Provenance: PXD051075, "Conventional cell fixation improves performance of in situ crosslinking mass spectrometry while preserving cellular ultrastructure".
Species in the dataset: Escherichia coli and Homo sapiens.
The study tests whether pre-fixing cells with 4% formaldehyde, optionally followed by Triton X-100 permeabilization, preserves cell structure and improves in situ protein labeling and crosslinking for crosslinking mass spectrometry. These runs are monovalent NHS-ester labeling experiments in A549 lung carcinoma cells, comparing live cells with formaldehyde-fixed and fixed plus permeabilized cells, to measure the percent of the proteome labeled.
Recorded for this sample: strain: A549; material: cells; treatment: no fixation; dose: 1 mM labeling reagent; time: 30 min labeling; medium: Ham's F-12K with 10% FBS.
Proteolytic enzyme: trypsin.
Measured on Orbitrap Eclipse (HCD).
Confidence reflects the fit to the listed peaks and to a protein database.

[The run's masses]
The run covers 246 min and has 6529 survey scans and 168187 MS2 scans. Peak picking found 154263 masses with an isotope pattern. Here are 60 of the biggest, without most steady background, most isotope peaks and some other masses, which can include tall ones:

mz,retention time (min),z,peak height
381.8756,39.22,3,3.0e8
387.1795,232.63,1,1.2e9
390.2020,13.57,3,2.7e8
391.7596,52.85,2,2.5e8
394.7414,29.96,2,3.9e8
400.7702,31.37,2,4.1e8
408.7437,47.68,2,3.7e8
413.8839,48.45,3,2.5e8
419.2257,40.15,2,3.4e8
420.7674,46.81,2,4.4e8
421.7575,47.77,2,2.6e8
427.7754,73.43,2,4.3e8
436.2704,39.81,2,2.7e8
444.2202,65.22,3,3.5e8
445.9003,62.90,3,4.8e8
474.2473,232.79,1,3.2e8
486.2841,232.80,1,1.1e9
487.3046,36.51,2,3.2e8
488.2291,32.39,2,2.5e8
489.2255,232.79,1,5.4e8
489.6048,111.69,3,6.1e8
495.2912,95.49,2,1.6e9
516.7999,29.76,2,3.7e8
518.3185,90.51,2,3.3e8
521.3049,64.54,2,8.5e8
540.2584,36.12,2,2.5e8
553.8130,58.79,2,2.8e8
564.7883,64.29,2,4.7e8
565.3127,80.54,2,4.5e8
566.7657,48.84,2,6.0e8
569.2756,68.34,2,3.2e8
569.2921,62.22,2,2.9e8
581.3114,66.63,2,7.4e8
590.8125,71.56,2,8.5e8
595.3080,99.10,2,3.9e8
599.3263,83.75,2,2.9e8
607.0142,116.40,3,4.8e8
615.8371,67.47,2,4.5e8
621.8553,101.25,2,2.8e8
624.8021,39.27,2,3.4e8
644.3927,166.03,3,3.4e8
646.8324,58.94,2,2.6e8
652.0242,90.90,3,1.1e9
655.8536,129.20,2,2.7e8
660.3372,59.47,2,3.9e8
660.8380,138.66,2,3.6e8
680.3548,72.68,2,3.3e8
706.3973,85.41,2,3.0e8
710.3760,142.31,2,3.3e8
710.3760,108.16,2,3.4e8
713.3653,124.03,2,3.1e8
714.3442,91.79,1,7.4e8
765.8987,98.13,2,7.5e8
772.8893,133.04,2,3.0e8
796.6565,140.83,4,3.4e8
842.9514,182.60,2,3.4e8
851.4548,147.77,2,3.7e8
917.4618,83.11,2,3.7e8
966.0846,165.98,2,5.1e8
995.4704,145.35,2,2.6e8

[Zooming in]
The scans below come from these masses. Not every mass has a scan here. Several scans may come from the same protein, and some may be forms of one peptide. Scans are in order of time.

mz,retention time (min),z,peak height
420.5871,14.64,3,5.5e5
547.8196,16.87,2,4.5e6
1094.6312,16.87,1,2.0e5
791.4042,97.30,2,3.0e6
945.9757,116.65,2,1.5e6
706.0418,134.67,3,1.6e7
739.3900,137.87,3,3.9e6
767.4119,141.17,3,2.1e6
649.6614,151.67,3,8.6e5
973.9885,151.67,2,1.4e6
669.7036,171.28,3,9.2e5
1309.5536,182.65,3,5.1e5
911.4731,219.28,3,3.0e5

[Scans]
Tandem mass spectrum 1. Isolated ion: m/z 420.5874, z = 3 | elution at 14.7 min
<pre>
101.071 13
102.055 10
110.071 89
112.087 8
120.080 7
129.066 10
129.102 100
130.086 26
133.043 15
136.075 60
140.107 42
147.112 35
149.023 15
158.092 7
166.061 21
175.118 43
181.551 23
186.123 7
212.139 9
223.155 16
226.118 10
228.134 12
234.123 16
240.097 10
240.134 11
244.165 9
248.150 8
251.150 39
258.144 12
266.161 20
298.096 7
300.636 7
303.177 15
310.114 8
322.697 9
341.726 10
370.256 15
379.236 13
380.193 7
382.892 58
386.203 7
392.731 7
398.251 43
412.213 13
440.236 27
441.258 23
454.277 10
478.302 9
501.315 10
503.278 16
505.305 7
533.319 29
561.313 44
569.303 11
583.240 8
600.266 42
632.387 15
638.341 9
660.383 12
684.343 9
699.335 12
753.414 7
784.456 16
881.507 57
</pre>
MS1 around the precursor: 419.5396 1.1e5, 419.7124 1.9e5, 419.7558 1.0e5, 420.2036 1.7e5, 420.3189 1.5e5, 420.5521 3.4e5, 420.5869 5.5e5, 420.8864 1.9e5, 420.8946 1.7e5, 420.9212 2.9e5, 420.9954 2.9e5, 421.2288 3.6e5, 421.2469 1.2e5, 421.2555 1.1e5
What each peak is: 147.112 is y1 +K, 503.278 is y4 +VQE, 784.456 is y6 +PK(prop), 392.731 is y6++, 881.507 is y7 +P, 441.258 is y7++, 505.305 is y8++ +K, 382.892 is y9+++ +H, 251.150 is b2 +LH, 379.236 is b6++, 129.102 is y1-H2O, 130.086 is y1-NH3, 258.144 is y2-H2O, 386.203 is y3-H2O, 223.155 is a2, 478.302 is int(PPK(prop)V), 101.071 is Q immonium, 102.055 is E immonium, 110.071 is H immonium
Proposed sequence: LHKPPK(prop)VQEK [85%]
Protein: Alpha-actinin-1 (ACTN1, P12814)

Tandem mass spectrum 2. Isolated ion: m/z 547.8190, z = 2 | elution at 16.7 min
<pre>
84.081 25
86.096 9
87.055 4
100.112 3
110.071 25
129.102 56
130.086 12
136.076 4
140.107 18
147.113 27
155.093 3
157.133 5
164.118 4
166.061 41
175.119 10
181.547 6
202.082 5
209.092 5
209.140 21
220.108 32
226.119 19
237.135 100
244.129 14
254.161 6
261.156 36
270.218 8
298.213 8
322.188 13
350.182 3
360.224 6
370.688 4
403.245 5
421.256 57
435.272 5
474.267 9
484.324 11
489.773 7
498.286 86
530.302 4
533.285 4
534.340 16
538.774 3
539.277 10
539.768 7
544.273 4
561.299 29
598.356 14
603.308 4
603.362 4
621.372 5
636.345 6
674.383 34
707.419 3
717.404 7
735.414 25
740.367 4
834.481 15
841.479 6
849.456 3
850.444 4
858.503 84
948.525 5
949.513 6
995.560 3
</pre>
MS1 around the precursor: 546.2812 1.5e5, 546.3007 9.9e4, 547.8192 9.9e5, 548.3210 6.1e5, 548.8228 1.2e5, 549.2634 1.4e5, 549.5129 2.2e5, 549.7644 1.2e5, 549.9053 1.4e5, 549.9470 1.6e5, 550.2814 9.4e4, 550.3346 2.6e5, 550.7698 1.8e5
What each peak is: 147.113 is y1 +K, 261.156 is y2 +N, 360.224 is y3 +V, 474.267 is y4 +N, 561.299 is y5 +S, 674.383 is y6 +I, 858.503 is y7 +K(prop), 995.560 is y8 +H, 498.286 is y8++, 237.135 is b2 +VH, 421.256 is b3 +K(prop), 534.340 is b4 +I, 621.372 is b5 +S, 735.414 is b6 +N, 834.481 is b7 +V, 948.525 is b8 +N, 129.102 is y1-H2O, 130.086 is y1-NH3, 244.129 is y2-NH3, 544.273 is y5-NH3, 841.479 is y7-NH3, 489.773 is y8-NH3++, 403.245 is b3-H2O, 603.362 is b5-H2O, 717.404 is b6-H2O, 209.140 is a2, 707.419 is a6, 202.082 is int(SN), 270.218 is int(K(prop)I-CO), 298.213 is int(K(prop)I), 322.188 is int(HK(prop)), 435.272 is int(HK(prop)I), 84.081 is K-NH3 immonium, 86.096 is L/I immonium, 87.055 is N immonium, 110.071 is H immonium
Proposed sequence: VHK(prop)ISNVNK [90%]
Protein: Alpha-actinin-1 (ACTN1, P12814)

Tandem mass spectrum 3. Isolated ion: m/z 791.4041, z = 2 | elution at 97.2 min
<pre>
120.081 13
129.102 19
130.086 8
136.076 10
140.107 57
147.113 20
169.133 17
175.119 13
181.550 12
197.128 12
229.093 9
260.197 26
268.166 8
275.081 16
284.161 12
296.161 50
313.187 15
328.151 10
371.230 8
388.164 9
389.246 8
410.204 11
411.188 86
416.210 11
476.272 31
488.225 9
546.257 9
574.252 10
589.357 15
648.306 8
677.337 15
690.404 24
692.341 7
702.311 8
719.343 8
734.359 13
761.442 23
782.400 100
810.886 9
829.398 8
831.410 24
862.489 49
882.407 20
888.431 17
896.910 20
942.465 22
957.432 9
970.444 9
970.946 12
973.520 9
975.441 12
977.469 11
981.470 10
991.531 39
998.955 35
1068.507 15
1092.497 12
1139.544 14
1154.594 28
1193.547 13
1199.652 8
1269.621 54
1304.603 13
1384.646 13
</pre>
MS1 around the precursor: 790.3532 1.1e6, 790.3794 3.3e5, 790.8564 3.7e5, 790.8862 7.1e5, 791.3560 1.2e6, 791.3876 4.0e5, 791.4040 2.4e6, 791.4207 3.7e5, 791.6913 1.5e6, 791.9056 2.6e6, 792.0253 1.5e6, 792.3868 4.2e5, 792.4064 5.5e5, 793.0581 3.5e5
What each peak is: 147.113 is y1 +K, 260.197 is y2 +I, 476.272 is y4 +SE, 589.357 is y5 +L, 690.404 is y6 +T, 761.442 is y7 +A, 862.489 is y8 +T, 991.531 is y9 +E, 1154.594 is y10 +Y, 1269.621 is y11 +D, 313.187 is b2 +QK(prop), 411.188 is b6++, 129.102 is y1-H2O, 130.086 is y1-NH3, 371.230 is y3-H2O, 973.520 is y9-H2O, 296.161 is b2-NH3, 410.204 is b3-H2O, 574.252 is b4-NH3, 702.311 is b5-H2O, 975.441 is b8-H2O, 488.225 is b8-H2O++, 1304.603 is b11-H2O, 782.400 is parent-H2O++, 136.076 is Y immonium
Proposed sequence: QK(prop)DYETATLSEIK [90%]
Protein: Alpha-actinin-1 (ACTN1, P12814)

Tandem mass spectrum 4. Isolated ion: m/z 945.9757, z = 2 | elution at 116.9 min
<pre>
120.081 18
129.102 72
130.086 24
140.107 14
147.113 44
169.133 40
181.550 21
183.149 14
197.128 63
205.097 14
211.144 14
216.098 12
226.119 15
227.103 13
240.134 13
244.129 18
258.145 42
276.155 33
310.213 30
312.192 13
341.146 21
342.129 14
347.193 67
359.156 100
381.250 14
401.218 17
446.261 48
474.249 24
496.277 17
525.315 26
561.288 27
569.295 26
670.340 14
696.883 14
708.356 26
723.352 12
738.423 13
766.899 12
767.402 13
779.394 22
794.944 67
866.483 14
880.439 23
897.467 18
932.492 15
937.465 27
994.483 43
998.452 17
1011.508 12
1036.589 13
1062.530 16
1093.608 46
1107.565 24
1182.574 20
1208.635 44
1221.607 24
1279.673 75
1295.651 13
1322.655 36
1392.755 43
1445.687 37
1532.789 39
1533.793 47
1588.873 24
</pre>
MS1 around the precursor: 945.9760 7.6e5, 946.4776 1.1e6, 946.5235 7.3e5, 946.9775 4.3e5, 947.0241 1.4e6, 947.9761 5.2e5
What each peak is: 147.113 is y1 +K, 276.155 is y2 +E, 347.193 is y3 +A, 446.261 is y4 +V, 561.288 is y5 +D, 708.356 is y6 +F, 779.394 is y7 +A, 880.439 is y8 +T, 994.483 is y9 +N, 1107.565 is y10 +L, 1221.607 is y11 +N, 1322.655 is y12 +T, 1532.789 is y14 +PL, 766.899 is y14++, 244.129 is b2 +KD, 359.156 is b3 +D, 569.295 is b5 +PL, 670.340 is b6 +T, 897.467 is b8 +NL, 1011.508 is b9 +N, 1445.687 is b13, 723.352 is b13++, 129.102 is y1-H2O, 130.086 is y1-NH3, 258.145 is y2-H2O, 226.119 is b2-H2O, 227.103 is b2-NH3, 341.146 is b3-H2O, 342.129 is b3-NH3, 937.465 is parent-NH3++, 183.149 is int(PL-CO), 211.144 is int(PL), 216.098 is int(TN), 312.192 is int(PLT), 120.081 is F immonium, 767.402 is y14++ M+1, 1533.793 is y14 M+1
Proposed sequence: KDDPLTNLNTAFDVAEK [99%]
Protein: Alpha-actinin-1 (ACTN1, P12814)
Looks chimeric with: FGVPVIADGGIQNVGHIAK, 2+, precursor 946.52. Ions: 205.097 is b2, 401.218 is b4, 525.315 is y5, 738.423 is y7, 866.483 is y8, 1036.589 is y10, 1093.608 is y11, 1208.635 is y12, 1279.673 is y13, 1392.755 is y14, 1588.873 is y16

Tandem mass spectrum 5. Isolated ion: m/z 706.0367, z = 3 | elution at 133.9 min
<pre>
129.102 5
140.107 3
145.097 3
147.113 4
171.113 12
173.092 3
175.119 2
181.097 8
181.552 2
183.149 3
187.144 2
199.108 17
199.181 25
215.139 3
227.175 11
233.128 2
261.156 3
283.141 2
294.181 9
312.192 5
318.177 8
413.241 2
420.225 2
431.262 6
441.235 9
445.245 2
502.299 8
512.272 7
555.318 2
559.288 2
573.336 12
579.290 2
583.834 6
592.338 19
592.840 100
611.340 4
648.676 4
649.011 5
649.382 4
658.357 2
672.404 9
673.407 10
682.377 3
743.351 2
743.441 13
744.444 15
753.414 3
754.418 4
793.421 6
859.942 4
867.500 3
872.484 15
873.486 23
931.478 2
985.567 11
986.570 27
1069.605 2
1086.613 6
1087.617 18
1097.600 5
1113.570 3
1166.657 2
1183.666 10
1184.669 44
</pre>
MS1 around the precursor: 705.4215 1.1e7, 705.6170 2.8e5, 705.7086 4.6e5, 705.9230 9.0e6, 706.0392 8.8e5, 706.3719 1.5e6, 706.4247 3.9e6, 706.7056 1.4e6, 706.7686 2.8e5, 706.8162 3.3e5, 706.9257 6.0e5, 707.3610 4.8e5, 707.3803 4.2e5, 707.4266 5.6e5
What each peak is: no ion series assigned
Proposed sequence: unidentified

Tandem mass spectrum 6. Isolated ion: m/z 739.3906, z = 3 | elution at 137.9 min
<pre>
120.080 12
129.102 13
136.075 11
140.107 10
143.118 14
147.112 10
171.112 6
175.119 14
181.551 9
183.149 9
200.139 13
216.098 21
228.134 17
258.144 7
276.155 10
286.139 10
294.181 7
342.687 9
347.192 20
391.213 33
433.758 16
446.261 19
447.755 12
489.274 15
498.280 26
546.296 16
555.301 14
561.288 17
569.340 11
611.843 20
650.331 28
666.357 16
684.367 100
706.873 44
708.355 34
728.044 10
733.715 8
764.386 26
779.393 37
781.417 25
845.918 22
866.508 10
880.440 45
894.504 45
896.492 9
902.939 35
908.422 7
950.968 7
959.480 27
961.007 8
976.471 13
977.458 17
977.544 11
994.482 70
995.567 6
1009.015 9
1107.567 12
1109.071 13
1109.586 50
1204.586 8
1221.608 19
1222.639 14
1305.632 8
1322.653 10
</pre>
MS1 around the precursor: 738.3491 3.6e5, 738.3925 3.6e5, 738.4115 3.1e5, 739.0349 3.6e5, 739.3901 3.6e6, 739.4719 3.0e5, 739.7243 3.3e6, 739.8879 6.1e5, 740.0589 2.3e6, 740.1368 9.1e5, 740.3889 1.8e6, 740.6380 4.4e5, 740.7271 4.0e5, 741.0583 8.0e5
Against scan 4, the neutral mass is about 325.21 Da heavier. Recurring here: scan 4's y5, y6, y7, y8, y9, y10, y11 and y12. Shifted by that mass: scan 4's b2 to 569.340 (b4 here), b3 to 684.367 (b5 here), b5 to 894.504 (b7 here).
What each peak is: 147.112 is y1 +K, 276.155 is y2 +E, 347.192 is y3 +A, 446.261 is y4 +V, 561.288 is y5 +D, 708.355 is y6 +F, 779.393 is y7 +A, 880.440 is y8 +T, 994.482 is y9 +N, 1107.567 is y10 +L, 1221.608 is y11 +N, 1322.653 is y12 +T, 569.340 is b4, 684.367 is b5 +D, 342.687 is b5++, 781.417 is b6 +P, 391.213 is b6++, 894.504 is b7 +L, 447.755 is b7++, 498.280 is b8++ +T, 1109.586 is b9 +N, 555.301 is b9++, 611.843 is b10++ +L, 129.102 is y1-H2O, 258.144 is y2-H2O, 976.471 is y9-H2O, 977.458 is y9-NH3, 1204.586 is y11-NH3, 1305.632 is y12-NH3, 666.357 is b5-H2O, 764.386 is b6-NH3, 977.544 is b8-H2O, 489.274 is b8-H2O++, 546.296 is b9-H2O++, 866.508 is a7, 733.715 is parent-NH3+++, 143.118 is int(VA-CO), 171.112 is int(VA), 200.139 is int(NL-CO), 216.098 is int(TN), 228.134 is int(NL), 286.139 is int(DVA), 120.080 is F immonium
Proposed sequence: LRK(prop)DDPLTNLNTAFDVAEK [90%]
Protein: Alpha-actinin-1 (ACTN1, P12814)

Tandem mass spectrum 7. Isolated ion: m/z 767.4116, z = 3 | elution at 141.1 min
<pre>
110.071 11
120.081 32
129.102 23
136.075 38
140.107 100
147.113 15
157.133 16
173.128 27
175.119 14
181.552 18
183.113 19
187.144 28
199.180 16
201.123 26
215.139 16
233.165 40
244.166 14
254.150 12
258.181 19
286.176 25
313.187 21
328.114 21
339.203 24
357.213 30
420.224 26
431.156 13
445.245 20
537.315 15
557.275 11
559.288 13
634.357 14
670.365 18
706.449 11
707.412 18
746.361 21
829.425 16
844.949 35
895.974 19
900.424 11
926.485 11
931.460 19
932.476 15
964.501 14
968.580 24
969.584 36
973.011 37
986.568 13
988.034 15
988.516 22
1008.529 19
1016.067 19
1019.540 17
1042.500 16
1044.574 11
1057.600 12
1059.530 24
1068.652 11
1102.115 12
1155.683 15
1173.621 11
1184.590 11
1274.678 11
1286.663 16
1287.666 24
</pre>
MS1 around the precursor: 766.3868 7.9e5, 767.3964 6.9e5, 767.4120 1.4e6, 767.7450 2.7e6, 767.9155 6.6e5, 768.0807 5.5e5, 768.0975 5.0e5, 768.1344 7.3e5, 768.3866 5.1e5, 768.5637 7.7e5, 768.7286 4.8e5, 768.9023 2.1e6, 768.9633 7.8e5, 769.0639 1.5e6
What each peak is: 147.113 is y1 +K, 420.224 is y3 +SW, 670.365 is y5 +HI, 1059.530 is y8 +QNF, 1286.663 is y10 +NI, 286.176 is b2 +K(prop)T, 357.213 is b3 +A, 129.102 is y1-H2O, 1042.500 is y8-NH3, 339.203 is b3-H2O, 157.133 is a1, 258.181 is a2, 445.245 is int(PYK(prop)), 559.288 is int(PYK(prop)N), 110.071 is H immonium, 120.081 is F immonium, 136.075 is Y immonium, 1287.666 is y10 M+1
Proposed sequence: K(prop)TAPYK(prop)NVNIQNFHISWK [40%]
Protein: Alpha-actinin-1 (ACTN1, P12814), if the peptide is right

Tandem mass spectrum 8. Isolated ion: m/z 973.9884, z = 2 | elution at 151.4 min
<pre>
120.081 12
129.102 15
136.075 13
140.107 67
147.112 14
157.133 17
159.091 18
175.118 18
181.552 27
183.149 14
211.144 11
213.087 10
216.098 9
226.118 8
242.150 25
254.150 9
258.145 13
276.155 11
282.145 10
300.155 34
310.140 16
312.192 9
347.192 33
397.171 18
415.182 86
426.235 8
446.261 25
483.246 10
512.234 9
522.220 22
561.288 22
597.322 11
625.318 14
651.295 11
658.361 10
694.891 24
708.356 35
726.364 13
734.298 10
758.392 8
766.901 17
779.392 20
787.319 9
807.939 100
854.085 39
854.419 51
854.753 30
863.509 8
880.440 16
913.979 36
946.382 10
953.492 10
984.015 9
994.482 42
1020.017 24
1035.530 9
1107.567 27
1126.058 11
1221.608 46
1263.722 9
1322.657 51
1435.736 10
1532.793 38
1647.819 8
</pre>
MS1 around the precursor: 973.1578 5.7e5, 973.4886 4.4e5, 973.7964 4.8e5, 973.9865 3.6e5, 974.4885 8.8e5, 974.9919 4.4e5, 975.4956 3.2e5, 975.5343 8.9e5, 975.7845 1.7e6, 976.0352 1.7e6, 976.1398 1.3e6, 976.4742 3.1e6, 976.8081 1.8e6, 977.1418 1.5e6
Against scan 4, the neutral mass is about 56.03 Da heavier. Shared peaks include scan 4's y7, y8, y9, y10, y11, y12, y14 and y14++. Moved by the same mass: scan 4's b2 to 300.155, b3 to 415.182, b5 to 625.318, b6 to 726.364, b8 to 953.492.
What each peak is: 147.112 is y1 +K, 276.155 is y2 +E, 347.192 is y3 +A, 446.261 is y4 +V, 561.288 is y5 +D, 708.356 is y6 +F, 779.392 is y7 +A, 880.440 is y8 +T, 994.482 is y9 +N, 1107.567 is y10 +L, 1221.608 is y11 +N, 1322.657 is y12 +T, 1435.736 is y13 +L, 1532.793 is y14 +P, 766.901 is y14++, 1647.819 is y15 +D, 300.155 is b2 +K(prop)D, 415.182 is b3 +D, 512.234 is b4 +P, 625.318 is b5 +L, 726.364 is b6 +T, 953.492 is b8 +NL, 129.102 is y1-H2O, 258.145 is y2-H2O, 758.392 is y14-NH3++, 282.145 is b2-H2O, 397.171 is b3-H2O, 157.133 is a1, 597.322 is a5, 183.149 is int(PL-CO), 211.144 is int(PL), 213.087 is int(DP), 216.098 is int(TN), 312.192 is int(PLT), 426.235 is int(PLTN), 120.081 is F immonium
Proposed sequence: K(prop)DDPLTNLNTAFDVAEK [80%]; or (prop)-KDDPLTNLNTAFDVAEK [10%]
Positional isomers that this scan does not fully resolve.
Protein: Alpha-actinin-1 (ACTN1, P12814)

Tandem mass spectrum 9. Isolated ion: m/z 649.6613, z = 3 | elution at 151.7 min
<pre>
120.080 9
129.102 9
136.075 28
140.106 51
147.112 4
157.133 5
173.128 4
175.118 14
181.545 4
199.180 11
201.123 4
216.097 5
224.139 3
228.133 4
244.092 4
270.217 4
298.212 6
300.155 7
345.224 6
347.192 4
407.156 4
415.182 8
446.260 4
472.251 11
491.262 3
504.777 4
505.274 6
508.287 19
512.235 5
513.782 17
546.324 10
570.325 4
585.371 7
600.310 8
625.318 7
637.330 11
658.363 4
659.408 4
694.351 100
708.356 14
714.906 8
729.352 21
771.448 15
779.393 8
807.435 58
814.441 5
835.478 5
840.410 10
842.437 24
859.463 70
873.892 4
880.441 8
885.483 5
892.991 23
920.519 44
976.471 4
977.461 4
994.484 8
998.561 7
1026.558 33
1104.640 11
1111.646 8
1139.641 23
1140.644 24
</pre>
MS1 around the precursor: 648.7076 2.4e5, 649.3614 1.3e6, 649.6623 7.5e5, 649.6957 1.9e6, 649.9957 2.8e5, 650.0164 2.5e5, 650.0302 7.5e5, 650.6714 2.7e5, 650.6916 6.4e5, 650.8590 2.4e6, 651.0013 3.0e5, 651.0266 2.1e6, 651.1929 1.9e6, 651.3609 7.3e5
What each peak is: 147.112 is y1 +K, 347.192 is y3 +AE, 446.260 is y4 +V, 708.356 is y6 +FD, 779.393 is y7 +A, 880.441 is y8 +T, 994.484 is y9 +N, 300.155 is b2 +K(prop)D, 415.182 is b3 +D, 512.235 is b4 +P, 625.318 is b5 +L, 840.410 is b7 +TN, 129.102 is y1-H2O, 976.471 is y9-H2O, 977.461 is y9-NH3, 157.133 is a1, 120.080 is F immonium
Proposed sequence: K(prop)DDPLTNLNTAFDVAEK [40%]
Protein: Alpha-actinin-1 (ACTN1, P12814), if the peptide is right

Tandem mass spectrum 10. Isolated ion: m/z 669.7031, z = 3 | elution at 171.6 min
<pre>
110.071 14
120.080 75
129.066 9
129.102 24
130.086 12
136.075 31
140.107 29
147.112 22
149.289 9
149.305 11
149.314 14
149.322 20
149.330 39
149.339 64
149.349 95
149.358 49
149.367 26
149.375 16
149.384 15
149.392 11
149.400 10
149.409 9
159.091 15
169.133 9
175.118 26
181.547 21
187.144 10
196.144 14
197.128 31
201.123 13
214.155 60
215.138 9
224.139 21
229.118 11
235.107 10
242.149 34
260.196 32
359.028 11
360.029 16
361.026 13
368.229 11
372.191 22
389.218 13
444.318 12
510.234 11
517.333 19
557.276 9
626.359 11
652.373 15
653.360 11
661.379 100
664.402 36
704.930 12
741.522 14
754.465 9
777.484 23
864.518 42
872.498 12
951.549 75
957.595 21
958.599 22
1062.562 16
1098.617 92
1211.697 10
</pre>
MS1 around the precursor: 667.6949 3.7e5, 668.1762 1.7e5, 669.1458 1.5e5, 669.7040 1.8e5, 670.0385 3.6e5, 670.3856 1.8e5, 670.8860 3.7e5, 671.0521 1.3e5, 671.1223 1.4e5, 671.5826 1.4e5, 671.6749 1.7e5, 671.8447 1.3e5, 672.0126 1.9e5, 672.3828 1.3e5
What each peak is: 147.112 is y1 +K, 260.196 is y2 +L, 187.144 is y3++ +L, 444.318 is y4 +A, 741.522 is y6 +IK(prop), 957.595 is y8 +SE, 372.191 is b3 +QKD, 129.102 is y1-H2O, 130.086 is y1-NH3, 120.080 is b2-H2O++, 136.075 is Y immonium, 958.599 is y8 M+1
Proposed sequence: QKDYETATLSEIK(prop)ALLK [40%]
Protein: Alpha-actinin-1 (ACTN1, P12814), if the peptide is right

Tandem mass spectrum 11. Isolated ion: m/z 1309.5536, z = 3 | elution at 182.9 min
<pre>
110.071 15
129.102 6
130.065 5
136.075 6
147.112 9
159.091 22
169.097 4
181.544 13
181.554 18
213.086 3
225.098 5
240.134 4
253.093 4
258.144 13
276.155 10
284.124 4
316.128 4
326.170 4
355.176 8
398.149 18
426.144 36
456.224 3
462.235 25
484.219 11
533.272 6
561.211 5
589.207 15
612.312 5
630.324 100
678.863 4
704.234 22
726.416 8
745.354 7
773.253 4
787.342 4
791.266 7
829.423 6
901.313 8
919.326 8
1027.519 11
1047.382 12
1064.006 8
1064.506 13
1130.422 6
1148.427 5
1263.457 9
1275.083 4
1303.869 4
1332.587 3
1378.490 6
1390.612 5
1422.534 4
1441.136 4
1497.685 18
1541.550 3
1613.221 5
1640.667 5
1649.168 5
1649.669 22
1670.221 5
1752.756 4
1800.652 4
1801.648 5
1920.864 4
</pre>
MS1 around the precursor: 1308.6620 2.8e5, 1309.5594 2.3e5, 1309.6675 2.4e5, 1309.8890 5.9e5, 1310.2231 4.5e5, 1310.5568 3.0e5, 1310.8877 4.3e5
What each peak is: no ion series assigned
Proposed sequence: none found

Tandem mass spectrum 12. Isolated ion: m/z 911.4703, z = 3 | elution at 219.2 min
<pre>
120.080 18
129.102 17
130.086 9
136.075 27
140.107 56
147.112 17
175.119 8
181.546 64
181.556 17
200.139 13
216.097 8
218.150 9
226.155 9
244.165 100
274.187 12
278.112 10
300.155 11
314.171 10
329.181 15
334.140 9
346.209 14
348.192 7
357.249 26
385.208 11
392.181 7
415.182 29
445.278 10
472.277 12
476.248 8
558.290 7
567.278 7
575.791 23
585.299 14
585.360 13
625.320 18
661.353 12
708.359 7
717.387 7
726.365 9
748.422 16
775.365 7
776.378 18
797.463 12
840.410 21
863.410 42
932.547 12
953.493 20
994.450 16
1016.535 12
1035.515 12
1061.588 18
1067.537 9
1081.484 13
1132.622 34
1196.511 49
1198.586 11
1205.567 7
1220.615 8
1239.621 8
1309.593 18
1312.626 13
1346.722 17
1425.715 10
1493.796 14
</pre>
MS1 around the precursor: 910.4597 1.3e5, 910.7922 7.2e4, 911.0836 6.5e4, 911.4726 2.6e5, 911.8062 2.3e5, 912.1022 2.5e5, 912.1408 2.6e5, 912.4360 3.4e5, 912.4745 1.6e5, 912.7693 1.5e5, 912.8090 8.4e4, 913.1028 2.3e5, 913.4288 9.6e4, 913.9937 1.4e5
What each peak is: 147.112 is y1 +K, 244.165 is y2 +P, 357.249 is y3 +I, 472.277 is y4 +D, 585.360 is y5 +L, 748.422 is y6 +Y, 932.547 is y7 +K(prop), 1061.588 is y8 +E, 1132.622 is y9 +A, 1346.722 is y11 +DV, 1493.796 is y12 +F, 300.155 is b2 +K(prop)D, 415.182 is b3 +D, 625.320 is b5 +PL, 726.365 is b6 +T, 840.410 is b7 +N, 953.493 is b8 +L, 1067.537 is b9 +N, 1239.621 is b11 +TA, 129.102 is y1-H2O, 130.086 is y1-NH3, 226.155 is y2-H2O, 708.359 is b6-H2O, 575.791 is b10-H2O++, 216.097 is int(TN), 314.171 is int(EK(prop)), 329.181 is int(LTN), 334.140 is int(AFD), 348.192 is int(K(prop)Y), 385.208 is int(AEK(prop)), 392.181 is int(YLD), 120.080 is F immonium, 136.075 is Y immonium
Proposed sequence: K(prop)DDPLTNLNTAFDVAEK(prop)YLDIPK [80%]; or (prop)-KDDPLTNLNTAFDVAEK(prop)YLDIPK [10%]
Positional isomers that this scan does not fully resolve.
Protein: Alpha-actinin-1 (ACTN1, P12814)

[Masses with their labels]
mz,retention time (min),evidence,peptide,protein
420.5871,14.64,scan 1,LHKPPK(prop)VQEK,ACTN1
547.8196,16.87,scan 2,VHK(prop)ISNVNK,ACTN1
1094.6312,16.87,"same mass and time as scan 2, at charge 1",VHK(prop)ISNVNK,ACTN1
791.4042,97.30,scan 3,QK(prop)DYETATLSEIK,ACTN1
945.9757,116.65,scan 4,KDDPLTNLNTAFDVAEK,ACTN1
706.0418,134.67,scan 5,unlabelled,-
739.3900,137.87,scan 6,LRK(prop)DDPLTNLNTAFDVAEK,ACTN1
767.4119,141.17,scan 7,K(prop)TAPYK(prop)NVNIQNFHISWK (only a guess),"ACTN1, if the peptide is right"
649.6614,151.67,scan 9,K(prop)DDPLTNLNTAFDVAEK (only a guess),"ACTN1, if the peptide is right"
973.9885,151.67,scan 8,K(prop)DDPLTNLNTAFDVAEK (site uncertain),ACTN1
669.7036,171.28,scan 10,QKDYETATLSEIK(prop)ALLK (only a guess),"ACTN1, if the peptide is right"
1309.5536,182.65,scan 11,unlabelled,-
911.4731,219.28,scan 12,K(prop)DDPLTNLNTAFDVAEK(prop)YLDIPK (site uncertain),ACTN1

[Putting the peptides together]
- Scans 1, 2, 3, 4, 6, 8 and 12: 6 peptides of Alpha-actinin-1 (ACTN1, P12814). These scans cover residues 87-95, 196-220, 322-331 and 419-431 of its 892 residues. Scans 7, 9 and 10 may belong here too.